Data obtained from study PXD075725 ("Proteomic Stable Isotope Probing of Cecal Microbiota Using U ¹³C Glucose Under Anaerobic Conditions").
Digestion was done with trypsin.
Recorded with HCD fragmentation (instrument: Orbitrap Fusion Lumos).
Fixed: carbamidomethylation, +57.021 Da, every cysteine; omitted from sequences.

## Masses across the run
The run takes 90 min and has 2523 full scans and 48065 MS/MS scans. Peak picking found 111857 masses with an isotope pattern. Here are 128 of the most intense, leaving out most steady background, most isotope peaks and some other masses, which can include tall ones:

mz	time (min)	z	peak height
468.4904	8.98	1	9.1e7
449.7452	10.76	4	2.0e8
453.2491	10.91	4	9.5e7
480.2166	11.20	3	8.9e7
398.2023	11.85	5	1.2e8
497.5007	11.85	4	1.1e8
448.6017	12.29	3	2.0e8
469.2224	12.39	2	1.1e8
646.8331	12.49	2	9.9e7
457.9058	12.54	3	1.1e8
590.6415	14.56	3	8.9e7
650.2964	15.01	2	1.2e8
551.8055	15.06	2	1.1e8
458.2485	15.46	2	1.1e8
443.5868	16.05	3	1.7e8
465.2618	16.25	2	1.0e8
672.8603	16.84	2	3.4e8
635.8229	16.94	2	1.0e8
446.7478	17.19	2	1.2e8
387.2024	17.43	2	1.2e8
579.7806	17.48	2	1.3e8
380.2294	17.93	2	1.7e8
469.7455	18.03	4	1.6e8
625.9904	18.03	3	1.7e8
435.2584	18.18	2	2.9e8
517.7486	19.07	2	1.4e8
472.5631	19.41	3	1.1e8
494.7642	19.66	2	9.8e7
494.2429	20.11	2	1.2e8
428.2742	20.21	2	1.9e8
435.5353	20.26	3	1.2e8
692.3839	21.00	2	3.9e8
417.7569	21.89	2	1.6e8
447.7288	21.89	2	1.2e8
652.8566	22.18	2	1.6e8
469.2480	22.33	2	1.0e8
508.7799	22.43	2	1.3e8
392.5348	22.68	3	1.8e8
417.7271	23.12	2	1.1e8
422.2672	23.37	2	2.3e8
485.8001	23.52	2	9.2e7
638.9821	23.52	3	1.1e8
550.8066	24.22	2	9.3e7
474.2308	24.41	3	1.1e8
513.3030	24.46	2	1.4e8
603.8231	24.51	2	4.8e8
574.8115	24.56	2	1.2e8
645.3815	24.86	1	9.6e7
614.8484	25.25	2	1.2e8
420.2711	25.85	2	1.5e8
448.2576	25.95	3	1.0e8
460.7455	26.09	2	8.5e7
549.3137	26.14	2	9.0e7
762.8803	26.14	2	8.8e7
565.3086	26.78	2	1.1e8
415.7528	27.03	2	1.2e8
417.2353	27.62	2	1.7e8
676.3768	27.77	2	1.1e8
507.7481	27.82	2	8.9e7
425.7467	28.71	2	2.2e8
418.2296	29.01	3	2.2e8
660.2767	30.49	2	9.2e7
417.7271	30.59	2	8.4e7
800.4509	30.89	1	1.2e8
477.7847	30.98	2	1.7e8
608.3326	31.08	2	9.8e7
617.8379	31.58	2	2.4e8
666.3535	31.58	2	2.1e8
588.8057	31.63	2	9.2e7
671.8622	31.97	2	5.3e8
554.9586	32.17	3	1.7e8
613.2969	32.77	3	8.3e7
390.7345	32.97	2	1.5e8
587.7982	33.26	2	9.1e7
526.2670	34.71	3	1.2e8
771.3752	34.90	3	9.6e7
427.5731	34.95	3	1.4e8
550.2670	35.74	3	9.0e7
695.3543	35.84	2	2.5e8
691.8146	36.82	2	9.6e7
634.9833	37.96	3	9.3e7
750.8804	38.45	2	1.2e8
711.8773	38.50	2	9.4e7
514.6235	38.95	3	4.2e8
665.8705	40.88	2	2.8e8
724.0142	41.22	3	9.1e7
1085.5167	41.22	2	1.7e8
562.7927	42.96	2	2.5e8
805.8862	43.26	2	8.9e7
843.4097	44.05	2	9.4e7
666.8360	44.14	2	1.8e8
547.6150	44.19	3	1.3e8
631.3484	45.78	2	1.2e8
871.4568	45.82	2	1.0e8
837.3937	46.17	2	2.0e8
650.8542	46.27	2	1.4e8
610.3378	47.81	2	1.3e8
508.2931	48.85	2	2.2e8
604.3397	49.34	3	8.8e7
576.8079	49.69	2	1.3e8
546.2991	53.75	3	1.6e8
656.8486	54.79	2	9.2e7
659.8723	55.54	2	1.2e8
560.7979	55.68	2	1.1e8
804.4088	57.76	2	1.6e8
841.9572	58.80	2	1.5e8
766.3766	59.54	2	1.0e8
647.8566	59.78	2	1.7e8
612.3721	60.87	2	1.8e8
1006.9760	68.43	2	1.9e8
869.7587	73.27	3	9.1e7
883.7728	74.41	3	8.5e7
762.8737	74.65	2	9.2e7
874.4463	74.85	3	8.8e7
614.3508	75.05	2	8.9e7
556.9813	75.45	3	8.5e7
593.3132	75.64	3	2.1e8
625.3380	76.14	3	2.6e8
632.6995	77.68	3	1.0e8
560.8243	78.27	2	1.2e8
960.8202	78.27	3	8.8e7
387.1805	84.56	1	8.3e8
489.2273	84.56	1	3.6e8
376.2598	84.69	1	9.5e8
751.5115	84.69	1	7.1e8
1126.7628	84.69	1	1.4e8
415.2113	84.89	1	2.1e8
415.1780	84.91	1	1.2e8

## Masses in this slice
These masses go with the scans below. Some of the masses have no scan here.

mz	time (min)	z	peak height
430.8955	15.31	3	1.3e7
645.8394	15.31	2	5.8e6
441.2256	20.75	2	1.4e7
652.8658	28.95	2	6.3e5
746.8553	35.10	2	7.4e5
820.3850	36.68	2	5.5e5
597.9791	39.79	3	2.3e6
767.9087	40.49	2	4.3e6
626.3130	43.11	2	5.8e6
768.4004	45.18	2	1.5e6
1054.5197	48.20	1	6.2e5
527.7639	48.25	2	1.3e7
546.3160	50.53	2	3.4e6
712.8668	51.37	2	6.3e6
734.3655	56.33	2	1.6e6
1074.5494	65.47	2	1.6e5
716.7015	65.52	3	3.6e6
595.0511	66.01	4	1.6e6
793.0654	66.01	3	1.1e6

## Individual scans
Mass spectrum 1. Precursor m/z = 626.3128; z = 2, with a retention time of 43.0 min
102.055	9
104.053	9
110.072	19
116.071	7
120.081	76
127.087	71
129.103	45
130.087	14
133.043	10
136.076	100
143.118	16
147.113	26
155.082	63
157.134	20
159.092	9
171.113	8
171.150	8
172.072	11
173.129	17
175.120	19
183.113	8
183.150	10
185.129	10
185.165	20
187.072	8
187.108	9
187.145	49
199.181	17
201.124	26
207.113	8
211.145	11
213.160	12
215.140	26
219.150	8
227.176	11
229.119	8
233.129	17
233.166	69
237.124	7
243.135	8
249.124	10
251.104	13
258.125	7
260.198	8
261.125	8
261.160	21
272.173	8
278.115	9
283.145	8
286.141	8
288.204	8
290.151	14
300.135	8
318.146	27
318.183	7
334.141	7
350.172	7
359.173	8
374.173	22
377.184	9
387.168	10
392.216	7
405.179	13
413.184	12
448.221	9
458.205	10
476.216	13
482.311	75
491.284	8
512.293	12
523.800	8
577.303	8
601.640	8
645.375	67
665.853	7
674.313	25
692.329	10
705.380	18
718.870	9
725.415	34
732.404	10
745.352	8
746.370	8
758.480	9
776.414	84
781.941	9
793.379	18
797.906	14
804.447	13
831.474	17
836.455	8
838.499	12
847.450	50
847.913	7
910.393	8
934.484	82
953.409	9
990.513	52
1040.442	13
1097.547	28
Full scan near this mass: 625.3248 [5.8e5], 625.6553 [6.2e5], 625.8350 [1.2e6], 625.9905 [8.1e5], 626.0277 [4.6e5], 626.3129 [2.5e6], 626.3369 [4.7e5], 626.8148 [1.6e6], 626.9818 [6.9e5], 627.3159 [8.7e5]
Leading candidate: GPYSAMYPLRP
Assignment confidence: 99%
Identified fragments: 116.071 y1 +P | 272.173 y2 +R | 482.311 y4 +PL | 645.375 y5 +Y | 776.414 y6 +M | 847.450 y7 +A | 934.484 y8 +S | 1097.547 y9 +Y | 155.082 b2 +GP | 318.146 b3 +Y | 405.179 b4 +S | 476.216 b5 +A | 300.135 b3-H2O | 387.168 b4-H2O | 458.205 b5-H2O | 127.087 a2 | 290.151 a3 | 377.184 a4 | 448.221 a5 | 104.053 imm. M | 136.076 imm. Y

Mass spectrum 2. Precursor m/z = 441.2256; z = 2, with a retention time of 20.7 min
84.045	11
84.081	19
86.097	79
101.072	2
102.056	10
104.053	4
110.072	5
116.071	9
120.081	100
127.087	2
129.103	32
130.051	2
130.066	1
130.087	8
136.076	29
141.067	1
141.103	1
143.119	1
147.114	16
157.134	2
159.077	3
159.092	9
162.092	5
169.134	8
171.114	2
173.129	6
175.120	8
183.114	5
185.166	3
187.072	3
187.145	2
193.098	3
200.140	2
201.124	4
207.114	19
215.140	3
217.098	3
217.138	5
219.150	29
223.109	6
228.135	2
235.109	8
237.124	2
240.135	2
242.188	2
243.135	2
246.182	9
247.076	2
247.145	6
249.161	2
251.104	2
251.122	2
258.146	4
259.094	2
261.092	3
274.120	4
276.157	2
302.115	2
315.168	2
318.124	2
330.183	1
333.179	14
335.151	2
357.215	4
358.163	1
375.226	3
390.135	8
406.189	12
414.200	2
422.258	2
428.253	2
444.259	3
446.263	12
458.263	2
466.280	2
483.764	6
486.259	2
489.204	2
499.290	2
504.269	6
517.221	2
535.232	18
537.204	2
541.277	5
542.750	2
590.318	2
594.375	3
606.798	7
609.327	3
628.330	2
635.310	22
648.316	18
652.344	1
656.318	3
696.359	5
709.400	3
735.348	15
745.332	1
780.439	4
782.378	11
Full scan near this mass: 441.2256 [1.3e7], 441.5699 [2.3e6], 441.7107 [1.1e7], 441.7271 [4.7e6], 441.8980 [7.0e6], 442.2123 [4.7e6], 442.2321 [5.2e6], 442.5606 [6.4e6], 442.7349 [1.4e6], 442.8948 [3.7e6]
Leading candidate: VFMEEVK
Assignment confidence: 95%
Identified fragments: 147.114 y1 +K | 246.182 y2 +V | 375.226 y3 +E | 504.269 y4 +E | 635.310 y5 +M | 782.378 y6 +F | 247.145 b2 +VF | 735.348 b6 | 129.103 y1-H2O | 130.087 y1-NH3 | 357.215 y3-H2O | 486.259 y4-H2O | 219.150 a2 | 358.163 internal EEV | 390.135 internal MEE | 489.204 internal MEEV | 537.204 internal FMEE | 84.045 imm. E-H2O | 84.081 imm. K-NH3 | 102.056 imm. E | 104.053 imm. M | 120.081 imm. F

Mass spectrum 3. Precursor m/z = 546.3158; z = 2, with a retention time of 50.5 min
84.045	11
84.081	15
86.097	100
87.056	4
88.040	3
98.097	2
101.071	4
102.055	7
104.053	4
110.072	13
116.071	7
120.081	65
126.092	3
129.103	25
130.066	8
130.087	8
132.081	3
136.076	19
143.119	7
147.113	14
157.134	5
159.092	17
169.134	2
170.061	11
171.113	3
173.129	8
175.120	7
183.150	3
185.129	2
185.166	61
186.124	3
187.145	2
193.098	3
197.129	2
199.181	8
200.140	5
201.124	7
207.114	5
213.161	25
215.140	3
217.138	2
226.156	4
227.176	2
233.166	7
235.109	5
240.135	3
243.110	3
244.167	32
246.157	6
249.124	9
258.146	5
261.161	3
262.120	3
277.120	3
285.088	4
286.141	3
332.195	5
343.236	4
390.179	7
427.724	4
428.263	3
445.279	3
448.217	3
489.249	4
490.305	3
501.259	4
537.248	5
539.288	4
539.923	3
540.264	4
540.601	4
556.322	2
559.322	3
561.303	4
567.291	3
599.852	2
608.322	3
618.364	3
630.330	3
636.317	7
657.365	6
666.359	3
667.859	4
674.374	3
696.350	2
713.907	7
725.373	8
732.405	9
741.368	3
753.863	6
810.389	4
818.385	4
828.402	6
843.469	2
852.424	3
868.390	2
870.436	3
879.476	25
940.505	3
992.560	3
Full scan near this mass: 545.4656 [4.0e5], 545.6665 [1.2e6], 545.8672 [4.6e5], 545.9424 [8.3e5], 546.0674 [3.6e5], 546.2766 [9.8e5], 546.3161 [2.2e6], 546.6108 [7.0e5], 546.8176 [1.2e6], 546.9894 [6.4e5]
Leading candidate: VLFNQFVPK
Assignment confidence: 99%
Identified fragments: 147.113 y1 +K | 244.167 y2 +P | 343.236 y3 +V | 490.305 y4 +F | 618.364 y5 +Q | 732.405 y6 +N | 879.476 y7 +F | 992.560 y8 +L | 213.161 b2 +VL | 129.103 y1-H2O | 130.087 y1-NH3 | 226.156 y2-H2O | 185.166 a2 | 169.134 internal VP-CO | 197.129 internal VP | 233.166 internal LF-CO | 243.110 internal NQ | 261.161 internal LF | 262.120 internal FN | 390.179 internal FNQ | 489.249 internal NQFV | 537.248 internal FNQF | 84.045 imm. Q-NH3 | 84.081 imm. K-NH3 | 86.097 imm. L/I | 87.056 imm. N | 101.071 imm. Q | 120.081 imm. F

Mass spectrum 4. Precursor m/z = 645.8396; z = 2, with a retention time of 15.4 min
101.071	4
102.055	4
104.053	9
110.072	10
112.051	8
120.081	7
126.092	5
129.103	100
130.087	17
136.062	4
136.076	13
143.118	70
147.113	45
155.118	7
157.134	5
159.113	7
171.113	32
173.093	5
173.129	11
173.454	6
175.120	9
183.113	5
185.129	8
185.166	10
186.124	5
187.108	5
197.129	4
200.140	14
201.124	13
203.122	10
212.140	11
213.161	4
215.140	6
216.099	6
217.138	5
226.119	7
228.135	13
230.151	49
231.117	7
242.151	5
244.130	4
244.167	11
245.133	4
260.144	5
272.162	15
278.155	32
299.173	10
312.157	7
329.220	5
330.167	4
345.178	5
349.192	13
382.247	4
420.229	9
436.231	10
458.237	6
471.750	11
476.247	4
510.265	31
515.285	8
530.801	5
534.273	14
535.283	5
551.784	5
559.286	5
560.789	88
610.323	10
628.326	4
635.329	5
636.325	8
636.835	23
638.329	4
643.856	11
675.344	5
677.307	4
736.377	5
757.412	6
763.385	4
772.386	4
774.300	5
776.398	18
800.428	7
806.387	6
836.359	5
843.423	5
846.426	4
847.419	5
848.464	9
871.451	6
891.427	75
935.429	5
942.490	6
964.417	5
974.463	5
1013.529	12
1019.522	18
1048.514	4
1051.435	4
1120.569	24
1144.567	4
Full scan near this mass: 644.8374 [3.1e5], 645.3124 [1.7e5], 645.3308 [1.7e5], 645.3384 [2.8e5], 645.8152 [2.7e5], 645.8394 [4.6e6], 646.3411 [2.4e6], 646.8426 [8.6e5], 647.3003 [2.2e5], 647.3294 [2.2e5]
Leading candidate: GVTKEEINAAMK
Assignment confidence: 99%
Identified fragments: 147.113 y1 +K | 278.155 y2 +M | 349.192 y3 +A | 420.229 y4 +A | 534.273 y5 +N | 776.398 y7 +EI | 515.285 b5 | 757.412 b7 +EI | 871.451 b8 +N | 436.231 b8++ | 942.490 b9 +A | 471.750 b9++ | 1013.529 b10 +A | 1144.567 b11 +M | 130.087 y1-NH3 | 260.144 y2-H2O | 559.286 y10-NH3++ | 129.103 a2 | 230.151 a3 | 636.835 prec-H2O++ | 299.173 internal INA | 329.220 internal VTK | 102.055 imm. E | 104.053 imm. M

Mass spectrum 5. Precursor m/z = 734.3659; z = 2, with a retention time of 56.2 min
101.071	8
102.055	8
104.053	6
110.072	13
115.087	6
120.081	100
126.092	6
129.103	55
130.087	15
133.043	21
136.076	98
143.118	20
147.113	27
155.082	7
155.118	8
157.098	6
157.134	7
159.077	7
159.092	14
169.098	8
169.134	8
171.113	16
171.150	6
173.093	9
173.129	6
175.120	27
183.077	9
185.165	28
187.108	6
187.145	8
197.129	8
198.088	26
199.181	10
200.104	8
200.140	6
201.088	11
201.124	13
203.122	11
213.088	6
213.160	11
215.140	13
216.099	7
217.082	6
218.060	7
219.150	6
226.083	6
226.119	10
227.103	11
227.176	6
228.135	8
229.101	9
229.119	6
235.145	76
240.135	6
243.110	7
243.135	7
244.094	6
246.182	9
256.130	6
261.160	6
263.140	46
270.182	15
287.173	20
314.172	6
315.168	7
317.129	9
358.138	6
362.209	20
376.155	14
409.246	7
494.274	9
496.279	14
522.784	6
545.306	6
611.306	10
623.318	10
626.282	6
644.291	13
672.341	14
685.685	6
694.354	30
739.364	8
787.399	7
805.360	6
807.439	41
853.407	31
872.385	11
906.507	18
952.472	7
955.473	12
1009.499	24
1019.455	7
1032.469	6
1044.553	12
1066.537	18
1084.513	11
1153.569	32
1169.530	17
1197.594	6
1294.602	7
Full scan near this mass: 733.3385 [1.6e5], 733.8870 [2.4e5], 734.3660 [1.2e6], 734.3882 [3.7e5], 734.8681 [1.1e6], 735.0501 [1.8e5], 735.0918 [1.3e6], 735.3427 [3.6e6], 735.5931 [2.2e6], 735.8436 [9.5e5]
Leading candidate: ASGVSCVIAETFAR
Assignment confidence: 99%
Identified fragments: 175.120 y1 +R | 494.274 y4 +TFA | 623.318 y5 +E | 694.354 y6 +A | 807.439 y7 +I | 906.507 y8 +V | 1066.537 y9 +C | 1153.569 y10 +S | 159.077 b2 +AS | 216.099 b3 +G | 315.168 b4 +V | 198.088 b3-H2O | 287.173 a4 | 314.172 internal IAE | 102.055 imm. E | 120.081 imm. F | 133.043 imm. C(cam)
Likely interfering peptide: YVVMSAPSKDDTPMFVCGVNQDSYVK/4 at m/z 735.09, with 147.113 y1 | 246.182 y2 | 263.140 b2 | 362.209 b3 | 409.246 y3 | 496.279 y4 | 611.306 y5 | 739.364 y6 | 853.407 y7 | 952.472 y8 | 1009.499 y9 | 1169.530 y10 | 1294.602 b12

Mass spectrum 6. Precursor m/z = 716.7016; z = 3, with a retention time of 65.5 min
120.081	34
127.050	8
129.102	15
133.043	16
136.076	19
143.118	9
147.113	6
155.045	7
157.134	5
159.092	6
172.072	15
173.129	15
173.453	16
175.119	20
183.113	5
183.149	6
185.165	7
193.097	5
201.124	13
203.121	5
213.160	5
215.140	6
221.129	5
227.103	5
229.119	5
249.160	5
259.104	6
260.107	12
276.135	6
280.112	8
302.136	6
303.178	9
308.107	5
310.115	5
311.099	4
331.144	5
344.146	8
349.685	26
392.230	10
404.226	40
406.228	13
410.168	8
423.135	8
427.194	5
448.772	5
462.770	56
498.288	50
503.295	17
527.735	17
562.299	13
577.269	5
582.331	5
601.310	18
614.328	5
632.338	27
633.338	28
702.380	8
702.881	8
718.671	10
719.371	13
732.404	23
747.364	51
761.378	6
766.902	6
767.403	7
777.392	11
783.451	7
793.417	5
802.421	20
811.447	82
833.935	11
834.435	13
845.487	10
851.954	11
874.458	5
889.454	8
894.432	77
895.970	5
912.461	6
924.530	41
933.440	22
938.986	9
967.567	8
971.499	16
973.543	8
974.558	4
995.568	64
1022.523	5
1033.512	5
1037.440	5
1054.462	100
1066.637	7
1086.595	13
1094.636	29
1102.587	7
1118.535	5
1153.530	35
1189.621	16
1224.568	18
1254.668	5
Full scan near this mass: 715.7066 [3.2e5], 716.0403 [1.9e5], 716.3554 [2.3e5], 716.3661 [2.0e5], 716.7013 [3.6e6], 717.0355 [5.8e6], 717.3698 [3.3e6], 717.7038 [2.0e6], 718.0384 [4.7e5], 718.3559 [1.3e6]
Leading candidate: FRPEAPIIAVCFDEVTQR
Assignment confidence: 99%
Identified fragments: 175.119 y1 +R | 303.178 y2 +Q | 404.226 y3 +T | 503.295 y4 +V | 632.338 y5 +E | 747.364 y6 +D | 894.432 y7 +F | 1054.462 y8 +C | 527.735 y8++ | 1153.530 y9 +V | 577.269 y9++ | 1224.568 y10 +A | 601.310 b5 | 349.685 b6++ +P | 811.447 b7 +I | 406.228 b7++ | 924.530 b8 +I | 462.770 b8++ | 995.568 b9 +A | 498.288 b9++ | 1094.636 b10 +V | 1254.668 b11 +C | 614.328 y5-H2O | 1037.440 y8-NH3 | 783.451 a7 | 967.567 a9 | 1066.637 a10 | 173.129 internal VT-CO | 183.113 internal VT-H2O | 201.124 internal VT | 227.103 internal PE | 229.119 internal EV | 260.107 internal VC | 280.112 internal CF-CO | 308.107 internal CF | 331.144 internal AVC | 344.146 internal DEV | 423.135 internal CFD | 120.081 imm. F | 133.043 imm. C(cam)

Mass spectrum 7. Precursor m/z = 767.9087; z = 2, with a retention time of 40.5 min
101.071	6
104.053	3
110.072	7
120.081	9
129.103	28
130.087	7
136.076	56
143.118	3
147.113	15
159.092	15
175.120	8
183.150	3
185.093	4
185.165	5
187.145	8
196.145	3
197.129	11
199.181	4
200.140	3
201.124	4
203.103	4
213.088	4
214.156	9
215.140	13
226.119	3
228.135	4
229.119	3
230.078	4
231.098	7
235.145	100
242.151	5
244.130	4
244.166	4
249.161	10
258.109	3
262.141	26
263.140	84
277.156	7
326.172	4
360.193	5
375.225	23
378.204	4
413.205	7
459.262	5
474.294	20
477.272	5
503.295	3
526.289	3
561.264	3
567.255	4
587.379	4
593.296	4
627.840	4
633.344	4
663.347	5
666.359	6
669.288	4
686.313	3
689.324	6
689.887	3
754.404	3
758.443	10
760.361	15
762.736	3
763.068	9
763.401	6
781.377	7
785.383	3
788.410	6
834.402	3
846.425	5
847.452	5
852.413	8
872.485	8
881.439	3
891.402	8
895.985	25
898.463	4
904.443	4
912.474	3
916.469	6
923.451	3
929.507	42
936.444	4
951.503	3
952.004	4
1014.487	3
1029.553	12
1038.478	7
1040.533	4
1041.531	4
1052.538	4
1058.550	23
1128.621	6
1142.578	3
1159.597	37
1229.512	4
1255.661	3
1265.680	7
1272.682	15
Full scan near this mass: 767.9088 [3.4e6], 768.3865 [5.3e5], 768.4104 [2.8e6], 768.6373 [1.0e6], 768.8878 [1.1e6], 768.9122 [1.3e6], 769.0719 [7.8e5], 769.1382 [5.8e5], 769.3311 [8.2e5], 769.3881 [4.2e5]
Leading candidate: VYLTEGNGNIVIDK
Assignment confidence: 99%
Identified fragments: 147.113 y1 +K | 262.141 y2 +D | 375.225 y3 +I | 474.294 y4 +V | 587.379 y5 +I | 758.443 y7 +GN | 872.485 y8 +N | 929.507 y9 +G | 1058.550 y10 +E | 1159.597 y11 +T | 1272.682 y12 +L | 263.140 b2 +VY | 477.272 b4 +LT | 834.402 b8 | 129.103 y1-H2O | 130.087 y1-NH3 | 244.130 y2-H2O | 912.474 y9-NH3 | 1040.533 y10-H2O | 1041.531 y10-NH3 | 627.840 y12-H2O++ | 459.262 b4-H2O | 760.361 b7-NH3 | 1142.578 b11-H2O | 1255.661 b12-H2O | 235.145 a2 | 187.145 internal LT-CO | 197.129 internal LT-H2O | 200.140 internal NI-CO | 201.124 internal ID-CO | 203.103 internal TE-CO | 213.088 internal TE-H2O | 215.140 internal LT | 228.135 internal NI | 229.119 internal ID | 231.098 internal TE | 249.161 internal YL-CO | 277.156 internal YL | 360.193 internal YLT-H2O | 378.204 internal YLT | 136.076 imm. Y

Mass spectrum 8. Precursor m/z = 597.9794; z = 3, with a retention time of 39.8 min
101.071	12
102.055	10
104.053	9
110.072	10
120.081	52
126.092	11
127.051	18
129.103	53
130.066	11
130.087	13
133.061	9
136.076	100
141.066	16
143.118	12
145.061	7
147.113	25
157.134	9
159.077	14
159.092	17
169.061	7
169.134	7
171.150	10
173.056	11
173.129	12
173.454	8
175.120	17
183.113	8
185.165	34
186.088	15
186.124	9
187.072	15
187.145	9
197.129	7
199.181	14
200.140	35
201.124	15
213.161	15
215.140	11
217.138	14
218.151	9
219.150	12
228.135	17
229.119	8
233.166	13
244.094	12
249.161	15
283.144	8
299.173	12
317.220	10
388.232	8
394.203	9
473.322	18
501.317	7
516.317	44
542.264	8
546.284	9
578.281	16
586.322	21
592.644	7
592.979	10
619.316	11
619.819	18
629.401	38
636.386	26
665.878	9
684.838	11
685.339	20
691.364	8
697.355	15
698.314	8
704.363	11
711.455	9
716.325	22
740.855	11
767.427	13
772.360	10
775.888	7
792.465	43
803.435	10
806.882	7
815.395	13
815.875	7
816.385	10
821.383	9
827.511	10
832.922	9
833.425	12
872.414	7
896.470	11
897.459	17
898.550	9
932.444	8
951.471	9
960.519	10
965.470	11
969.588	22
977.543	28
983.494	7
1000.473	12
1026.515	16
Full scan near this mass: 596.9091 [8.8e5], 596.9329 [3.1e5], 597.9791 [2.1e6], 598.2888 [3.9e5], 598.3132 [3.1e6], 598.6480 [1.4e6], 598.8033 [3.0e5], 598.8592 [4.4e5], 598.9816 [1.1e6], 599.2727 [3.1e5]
Leading candidate: AEDGKQSVAQYVAQVAK
Assignment confidence: 85%
Identified fragments: 147.113 y1 +K | 218.151 y2 +A | 317.220 y3 +V | 516.317 y5 +AQ | 977.543 y9 | 716.325 b7 | 815.395 b8 +V | 129.103 y1-H2O | 130.087 y1-NH3 | 200.140 y2-H2O | 201.124 y2-NH3 | 960.519 y9-NH3 | 698.314 b7-H2O | 896.470 prec++ | 101.071 imm. Q | 102.055 imm. E | 136.076 imm. Y

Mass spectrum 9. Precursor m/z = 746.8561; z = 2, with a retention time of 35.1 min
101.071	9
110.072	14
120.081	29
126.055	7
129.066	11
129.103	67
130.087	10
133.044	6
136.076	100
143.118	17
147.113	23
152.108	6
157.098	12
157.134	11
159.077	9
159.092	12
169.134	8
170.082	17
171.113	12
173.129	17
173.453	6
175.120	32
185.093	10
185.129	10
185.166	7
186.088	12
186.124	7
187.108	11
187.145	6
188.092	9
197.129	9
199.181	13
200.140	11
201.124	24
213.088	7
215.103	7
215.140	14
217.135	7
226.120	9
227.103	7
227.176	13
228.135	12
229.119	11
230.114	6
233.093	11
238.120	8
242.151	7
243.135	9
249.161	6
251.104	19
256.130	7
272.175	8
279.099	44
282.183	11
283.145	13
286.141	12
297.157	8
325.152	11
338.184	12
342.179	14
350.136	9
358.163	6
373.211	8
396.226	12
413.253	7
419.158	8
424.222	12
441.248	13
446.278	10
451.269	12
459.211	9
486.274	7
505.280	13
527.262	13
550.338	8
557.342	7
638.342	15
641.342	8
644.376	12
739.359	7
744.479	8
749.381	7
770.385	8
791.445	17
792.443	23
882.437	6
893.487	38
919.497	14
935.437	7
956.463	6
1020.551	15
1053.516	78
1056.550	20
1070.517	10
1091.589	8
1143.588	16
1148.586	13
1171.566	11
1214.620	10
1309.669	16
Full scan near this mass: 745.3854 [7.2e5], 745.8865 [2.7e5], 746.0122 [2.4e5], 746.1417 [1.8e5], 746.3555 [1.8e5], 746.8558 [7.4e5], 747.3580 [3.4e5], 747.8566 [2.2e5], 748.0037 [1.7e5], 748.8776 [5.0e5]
Leading candidate: YDASYTNQVLYR
Assignment confidence: 99%
Identified fragments: 175.120 y1 +R | 338.184 y2 +Y | 451.269 y3 +L | 550.338 y4 +V | 792.443 y6 +NQ | 893.487 y7 +T | 1056.550 y8 +Y | 1143.588 y9 +S | 1214.620 y10 +A | 279.099 b2 +YD | 350.136 b3 +A | 419.158 b4-H2O | 251.104 a2 | 101.071 imm. Q | 136.076 imm. Y
Likely interfering peptide: GVANVPWEGNPTPR/2 at m/z 747.38, with 157.098 b2 | 228.135 b3 | 272.175 y2 | 342.179 b4 | 441.248 b5 | 641.342 y6 | 770.385 y7 | 956.463 y8 | 1053.516 y9

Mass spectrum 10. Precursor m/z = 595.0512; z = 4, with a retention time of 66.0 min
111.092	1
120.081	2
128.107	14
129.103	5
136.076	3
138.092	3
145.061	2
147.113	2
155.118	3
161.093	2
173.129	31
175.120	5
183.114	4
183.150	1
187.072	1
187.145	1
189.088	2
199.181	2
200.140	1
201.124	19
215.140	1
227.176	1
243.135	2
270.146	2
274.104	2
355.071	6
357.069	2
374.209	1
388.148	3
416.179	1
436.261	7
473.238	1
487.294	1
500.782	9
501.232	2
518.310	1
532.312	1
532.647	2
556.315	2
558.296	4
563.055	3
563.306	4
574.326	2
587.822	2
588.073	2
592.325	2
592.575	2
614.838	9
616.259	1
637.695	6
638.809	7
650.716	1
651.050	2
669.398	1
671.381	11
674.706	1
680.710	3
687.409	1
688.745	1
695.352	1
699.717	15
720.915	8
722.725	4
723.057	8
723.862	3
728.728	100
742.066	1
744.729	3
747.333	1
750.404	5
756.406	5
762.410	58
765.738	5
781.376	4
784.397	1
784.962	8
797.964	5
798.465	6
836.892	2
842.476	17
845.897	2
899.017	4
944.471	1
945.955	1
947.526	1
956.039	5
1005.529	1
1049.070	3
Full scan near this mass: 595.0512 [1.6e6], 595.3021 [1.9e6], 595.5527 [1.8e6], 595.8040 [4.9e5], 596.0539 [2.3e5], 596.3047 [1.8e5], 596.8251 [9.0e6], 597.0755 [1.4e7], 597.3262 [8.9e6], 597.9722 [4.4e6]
Leading candidate: YPIISIEDGLGERDWDGWKK
Assignment confidence: 90%
Identified fragments: 147.113 y1 +K | 518.310 y4 +GWK | 638.809 y10++ | 695.352 y11++ +L | 723.862 y12++ +G | 781.376 y13++ +D | 845.897 y14++ +E | 945.955 y16++ +SI | 374.209 b3 +YPI | 487.294 b4 +I | 574.326 b5 +S | 687.409 b6 +I | 129.103 y1-H2O | 836.892 y14-H2O++ | 556.315 b5-H2O | 669.398 b6-H2O | 136.076 imm. Y

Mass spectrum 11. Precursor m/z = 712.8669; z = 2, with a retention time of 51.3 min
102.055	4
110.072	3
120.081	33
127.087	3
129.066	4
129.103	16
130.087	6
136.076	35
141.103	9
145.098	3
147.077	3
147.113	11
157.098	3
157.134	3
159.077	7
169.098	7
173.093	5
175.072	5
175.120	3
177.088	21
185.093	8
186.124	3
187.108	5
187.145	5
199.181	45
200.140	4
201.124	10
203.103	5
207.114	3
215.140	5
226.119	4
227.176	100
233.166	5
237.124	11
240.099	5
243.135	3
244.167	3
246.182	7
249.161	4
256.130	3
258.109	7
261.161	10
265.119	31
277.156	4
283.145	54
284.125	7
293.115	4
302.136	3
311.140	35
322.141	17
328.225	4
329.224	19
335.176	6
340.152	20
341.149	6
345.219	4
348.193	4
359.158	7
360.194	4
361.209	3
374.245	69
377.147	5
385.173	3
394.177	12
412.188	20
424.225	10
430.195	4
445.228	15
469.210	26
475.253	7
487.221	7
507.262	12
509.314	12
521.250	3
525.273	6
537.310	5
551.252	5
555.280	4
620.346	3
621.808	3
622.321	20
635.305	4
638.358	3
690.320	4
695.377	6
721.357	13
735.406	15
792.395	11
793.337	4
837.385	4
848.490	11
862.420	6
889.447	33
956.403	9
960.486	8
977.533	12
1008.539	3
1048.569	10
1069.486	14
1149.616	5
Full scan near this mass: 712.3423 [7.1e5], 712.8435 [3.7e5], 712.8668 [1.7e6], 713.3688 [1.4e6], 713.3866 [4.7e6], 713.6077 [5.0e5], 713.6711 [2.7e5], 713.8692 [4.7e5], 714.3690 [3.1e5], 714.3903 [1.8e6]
Leading candidate: SSTTAELIFNDVK
Assignment confidence: 99%
Identified fragments: 147.113 y1 +K | 246.182 y2 +V | 361.209 y3 +D | 475.253 y4 +N | 622.321 y5 +F | 735.406 y6 +I | 848.490 y7 +L | 977.533 y8 +E | 1048.569 y9 +A | 1149.616 y10 +T | 175.072 b2 +SS | 129.103 y1-H2O | 130.087 y1-NH3 | 258.109 b3-H2O | 359.158 b4-H2O | 430.195 b5-H2O | 147.077 a2 | 102.055 imm. E | 120.081 imm. F

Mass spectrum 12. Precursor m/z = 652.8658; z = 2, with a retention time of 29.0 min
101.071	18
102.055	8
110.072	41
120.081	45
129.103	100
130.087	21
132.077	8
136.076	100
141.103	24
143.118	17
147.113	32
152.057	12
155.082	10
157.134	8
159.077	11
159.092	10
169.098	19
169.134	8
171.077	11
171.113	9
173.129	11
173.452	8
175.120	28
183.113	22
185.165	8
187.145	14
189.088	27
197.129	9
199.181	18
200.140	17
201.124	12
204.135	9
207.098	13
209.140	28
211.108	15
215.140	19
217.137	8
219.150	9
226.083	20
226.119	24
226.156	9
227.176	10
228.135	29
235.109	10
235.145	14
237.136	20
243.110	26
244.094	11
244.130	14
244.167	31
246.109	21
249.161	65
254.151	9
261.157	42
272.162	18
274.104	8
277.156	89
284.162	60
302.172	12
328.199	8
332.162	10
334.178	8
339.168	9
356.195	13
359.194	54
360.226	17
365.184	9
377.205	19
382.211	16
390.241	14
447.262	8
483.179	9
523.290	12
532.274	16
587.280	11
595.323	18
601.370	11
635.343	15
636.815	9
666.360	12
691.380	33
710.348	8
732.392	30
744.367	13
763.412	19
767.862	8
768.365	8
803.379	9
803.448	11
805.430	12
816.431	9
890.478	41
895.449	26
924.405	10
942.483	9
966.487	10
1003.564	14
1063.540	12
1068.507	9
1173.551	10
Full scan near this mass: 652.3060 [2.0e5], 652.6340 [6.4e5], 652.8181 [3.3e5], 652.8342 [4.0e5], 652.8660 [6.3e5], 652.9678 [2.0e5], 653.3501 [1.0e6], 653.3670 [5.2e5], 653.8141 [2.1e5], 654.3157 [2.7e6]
Leading candidate: STLLSAMSAAKPK
Assignment confidence: 90%
Identified fragments: 147.113 y1 +K | 244.167 y2 +P | 601.370 y6 | 803.448 y8 +AM | 890.478 y9 +S | 1003.564 y10 +L | 189.088 b2 +ST | 302.172 b3 +L | 129.103 y1-H2O | 130.087 y1-NH3 | 226.156 y2-H2O | 171.077 b2-H2O | 284.162 b3-H2O

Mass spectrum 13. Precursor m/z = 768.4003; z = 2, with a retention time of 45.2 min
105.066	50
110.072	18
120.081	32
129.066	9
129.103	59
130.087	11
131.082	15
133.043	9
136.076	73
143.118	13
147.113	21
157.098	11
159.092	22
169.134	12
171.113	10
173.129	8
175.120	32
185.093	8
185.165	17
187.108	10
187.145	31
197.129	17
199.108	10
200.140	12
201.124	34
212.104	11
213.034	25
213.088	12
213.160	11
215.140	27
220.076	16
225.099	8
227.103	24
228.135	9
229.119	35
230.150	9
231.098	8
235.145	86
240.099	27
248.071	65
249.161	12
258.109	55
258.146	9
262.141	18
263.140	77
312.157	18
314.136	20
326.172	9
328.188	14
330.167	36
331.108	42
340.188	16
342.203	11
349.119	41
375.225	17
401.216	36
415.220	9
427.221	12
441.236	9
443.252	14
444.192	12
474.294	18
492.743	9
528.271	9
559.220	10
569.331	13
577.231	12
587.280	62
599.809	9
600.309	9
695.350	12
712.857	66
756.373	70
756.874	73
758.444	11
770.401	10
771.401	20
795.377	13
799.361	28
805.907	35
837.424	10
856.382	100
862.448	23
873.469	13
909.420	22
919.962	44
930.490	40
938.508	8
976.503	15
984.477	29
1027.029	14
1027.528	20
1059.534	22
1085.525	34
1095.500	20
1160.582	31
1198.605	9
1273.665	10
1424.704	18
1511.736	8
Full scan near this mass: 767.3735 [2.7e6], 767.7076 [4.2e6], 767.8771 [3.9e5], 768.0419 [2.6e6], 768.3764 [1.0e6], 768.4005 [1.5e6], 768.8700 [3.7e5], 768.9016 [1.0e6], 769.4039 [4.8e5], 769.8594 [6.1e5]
Compared with scan 7, this peptide measures about 0.98 Da heavier. The peaks in common include that scan's b2, y1, y2, y3, y4 and y7. Moved by the same mass: that scan's y8 to 873.469, y9 to 930.490, y10 to 1059.534, y11 to 1160.582, y12 to 1273.665.
Leading candidate: VYLTEGN[Deamidated]GNIVIDK
Assignment confidence: 98%
Identified fragments: 147.113 y1 +K | 262.141 y2 +D | 375.225 y3 +I | 474.294 y4 +V | 758.444 y7 +GNI | 873.469 y8 +N[Deamidated] | 930.490 y9 +G | 1059.534 y10 +E | 1160.582 y11 +T | 1273.665 y12 +L | 263.140 b2 +VY | 129.103 y1-H2O | 130.087 y1-NH3 | 235.145 a2 | 136.076 imm. Y

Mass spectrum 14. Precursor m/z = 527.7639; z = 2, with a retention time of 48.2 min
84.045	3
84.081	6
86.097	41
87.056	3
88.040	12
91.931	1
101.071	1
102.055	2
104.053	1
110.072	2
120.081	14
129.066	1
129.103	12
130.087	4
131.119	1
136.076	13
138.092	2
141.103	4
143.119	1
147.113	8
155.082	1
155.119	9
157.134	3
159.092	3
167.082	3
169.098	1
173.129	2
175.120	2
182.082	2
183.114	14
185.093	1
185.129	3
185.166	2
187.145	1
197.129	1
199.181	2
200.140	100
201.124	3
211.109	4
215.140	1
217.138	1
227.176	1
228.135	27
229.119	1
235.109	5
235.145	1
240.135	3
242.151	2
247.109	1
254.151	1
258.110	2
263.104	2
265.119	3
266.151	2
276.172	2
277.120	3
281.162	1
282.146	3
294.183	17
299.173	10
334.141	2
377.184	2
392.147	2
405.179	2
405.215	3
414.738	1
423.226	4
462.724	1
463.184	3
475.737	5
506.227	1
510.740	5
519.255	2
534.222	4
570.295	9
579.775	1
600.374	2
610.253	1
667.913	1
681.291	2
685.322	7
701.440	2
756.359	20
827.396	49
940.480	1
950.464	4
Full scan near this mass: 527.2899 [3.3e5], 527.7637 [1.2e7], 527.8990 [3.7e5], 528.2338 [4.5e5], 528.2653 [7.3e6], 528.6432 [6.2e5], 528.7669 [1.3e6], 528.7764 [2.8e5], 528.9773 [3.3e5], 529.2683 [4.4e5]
Leading candidate: NLAADFEFK
Assignment confidence: 99%
Identified fragments: 147.113 y1 +K | 294.183 y2 +F | 423.226 y3 +E | 570.295 y4 +F | 685.322 y5 +D | 756.359 y6 +A | 827.396 y7 +A | 940.480 y8 +L | 228.135 b2 +NL | 299.173 b3 +A | 129.103 y1-H2O | 130.087 y1-NH3 | 276.172 y2-H2O | 405.215 y3-H2O | 211.109 b2-NH3 | 281.162 b3-H2O | 282.146 b3-NH3 | 87.056 a1 | 200.140 a2 | 519.255 prec-NH3++ | 157.134 internal LA-CO | 185.129 internal LA | 235.109 internal DF-CO | 258.110 internal AAD | 263.104 internal DF | 277.120 internal FE | 334.141 internal ADF | 392.147 internal DFE | 405.179 internal AADF | 463.184 internal ADFE | 84.045 imm. E-H2O | 84.081 imm. K-NH3 | 86.097 imm. L/I | 88.040 imm. D | 102.055 imm. E | 120.081 imm. F

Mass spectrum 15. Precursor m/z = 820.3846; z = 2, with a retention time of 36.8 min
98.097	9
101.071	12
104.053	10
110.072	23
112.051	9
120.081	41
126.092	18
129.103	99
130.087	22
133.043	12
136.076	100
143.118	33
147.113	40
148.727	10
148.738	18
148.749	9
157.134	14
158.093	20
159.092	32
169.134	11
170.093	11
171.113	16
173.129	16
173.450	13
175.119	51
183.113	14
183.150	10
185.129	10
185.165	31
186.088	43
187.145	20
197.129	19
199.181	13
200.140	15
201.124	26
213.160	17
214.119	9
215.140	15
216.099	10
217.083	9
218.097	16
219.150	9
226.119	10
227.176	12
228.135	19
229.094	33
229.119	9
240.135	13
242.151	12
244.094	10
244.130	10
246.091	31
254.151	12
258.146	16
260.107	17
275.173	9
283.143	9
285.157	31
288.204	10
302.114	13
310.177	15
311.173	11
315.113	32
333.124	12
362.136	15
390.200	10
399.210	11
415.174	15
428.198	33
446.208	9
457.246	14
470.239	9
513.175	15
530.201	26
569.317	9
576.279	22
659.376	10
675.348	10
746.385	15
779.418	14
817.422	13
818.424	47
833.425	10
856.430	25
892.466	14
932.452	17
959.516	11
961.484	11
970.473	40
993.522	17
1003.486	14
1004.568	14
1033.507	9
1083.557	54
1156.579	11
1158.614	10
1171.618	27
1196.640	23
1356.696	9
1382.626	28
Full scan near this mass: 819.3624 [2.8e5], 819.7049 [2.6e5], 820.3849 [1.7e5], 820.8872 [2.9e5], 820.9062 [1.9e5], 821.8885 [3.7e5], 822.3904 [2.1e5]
Leading candidate: KAEYN[Deamidated]GNYEIFYK
Assignment confidence: 60%
Identified fragments: 147.113 y1 +K | 310.177 y2 +Y | 457.246 y3 +F | 1033.507 y8 | 200.140 b2 +KA | 129.103 y1-H2O | 130.087 y1-NH3 | 183.113 b2-NH3 | 311.173 b3-H2O | 120.081 imm. F | 136.076 imm. Y

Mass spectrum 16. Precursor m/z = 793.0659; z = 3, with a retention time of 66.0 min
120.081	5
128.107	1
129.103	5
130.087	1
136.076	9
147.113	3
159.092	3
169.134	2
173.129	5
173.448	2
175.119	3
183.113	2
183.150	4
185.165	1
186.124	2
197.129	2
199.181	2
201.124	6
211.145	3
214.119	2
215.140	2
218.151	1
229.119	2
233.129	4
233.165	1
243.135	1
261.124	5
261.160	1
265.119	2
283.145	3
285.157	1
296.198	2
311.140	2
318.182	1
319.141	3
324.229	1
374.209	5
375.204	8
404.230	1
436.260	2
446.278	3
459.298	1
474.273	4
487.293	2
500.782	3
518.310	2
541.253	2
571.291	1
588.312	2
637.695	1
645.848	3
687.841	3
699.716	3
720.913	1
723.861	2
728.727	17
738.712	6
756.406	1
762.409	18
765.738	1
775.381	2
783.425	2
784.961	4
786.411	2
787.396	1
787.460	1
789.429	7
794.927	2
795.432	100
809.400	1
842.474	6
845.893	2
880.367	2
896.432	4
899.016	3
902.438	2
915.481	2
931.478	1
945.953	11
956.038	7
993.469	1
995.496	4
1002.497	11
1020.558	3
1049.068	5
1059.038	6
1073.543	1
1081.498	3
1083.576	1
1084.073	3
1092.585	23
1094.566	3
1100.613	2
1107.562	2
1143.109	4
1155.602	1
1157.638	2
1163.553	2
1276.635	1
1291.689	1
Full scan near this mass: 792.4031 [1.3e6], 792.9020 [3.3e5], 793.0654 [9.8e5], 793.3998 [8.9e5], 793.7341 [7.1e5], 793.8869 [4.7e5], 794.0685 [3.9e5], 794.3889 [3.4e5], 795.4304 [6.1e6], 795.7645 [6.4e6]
The same neutral mass as scan 10, in a different charge state and at about the same time. Recurring here: scan 10's b3, b4, y1, y4, y12++, y14++ and y16++.
Leading candidate: YPIISIEDGLGERDWDGWKK
Assignment confidence: 90%
Identified fragments: 147.113 y1 +K | 518.310 y4 +GWK | 723.861 y12++ | 845.893 y14++ +ED | 902.438 y15++ +I | 945.953 y16++ +S | 1002.497 y17++ +I | 1059.038 y18++ +I | 1107.562 y19++ +P | 738.712 y19+++ | 261.124 b2 +YP | 374.209 b3 +I | 487.293 b4 +I | 931.478 b8 | 129.103 y1-H2O | 130.087 y1-NH3 | 1083.576 b10-H2O | 233.129 a2 | 459.298 a4 | 787.396 prec-NH3+++ | 136.076 imm. Y | 159.092 imm. W

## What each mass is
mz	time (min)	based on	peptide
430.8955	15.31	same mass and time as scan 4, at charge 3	GVTKEEINAAMK
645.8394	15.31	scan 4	GVTKEEINAAMK
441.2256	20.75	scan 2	VFMEEVK
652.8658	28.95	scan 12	STLLSAMSAAKPK
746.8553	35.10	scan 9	YDASYTNQVLYR
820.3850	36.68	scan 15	KAEYN[Deamidated]GNYEIFYK (uncertain)
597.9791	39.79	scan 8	AEDGKQSVAQYVAQVAK
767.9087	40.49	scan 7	VYLTEGNGNIVIDK
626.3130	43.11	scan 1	GPYSAMYPLRP
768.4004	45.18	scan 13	VYLTEGN[Deamidated]GNIVIDK
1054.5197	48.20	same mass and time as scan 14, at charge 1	NLAADFEFK
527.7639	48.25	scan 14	NLAADFEFK
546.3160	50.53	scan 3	VLFNQFVPK
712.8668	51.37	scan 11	SSTTAELIFNDVK
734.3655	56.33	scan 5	ASGVSCVIAETFAR
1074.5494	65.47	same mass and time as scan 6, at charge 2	FRPEAPIIAVCFDEVTQR
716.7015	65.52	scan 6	FRPEAPIIAVCFDEVTQR
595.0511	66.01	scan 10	YPIISIEDGLGERDWDGWKK
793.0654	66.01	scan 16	YPIISIEDGLGERDWDGWKK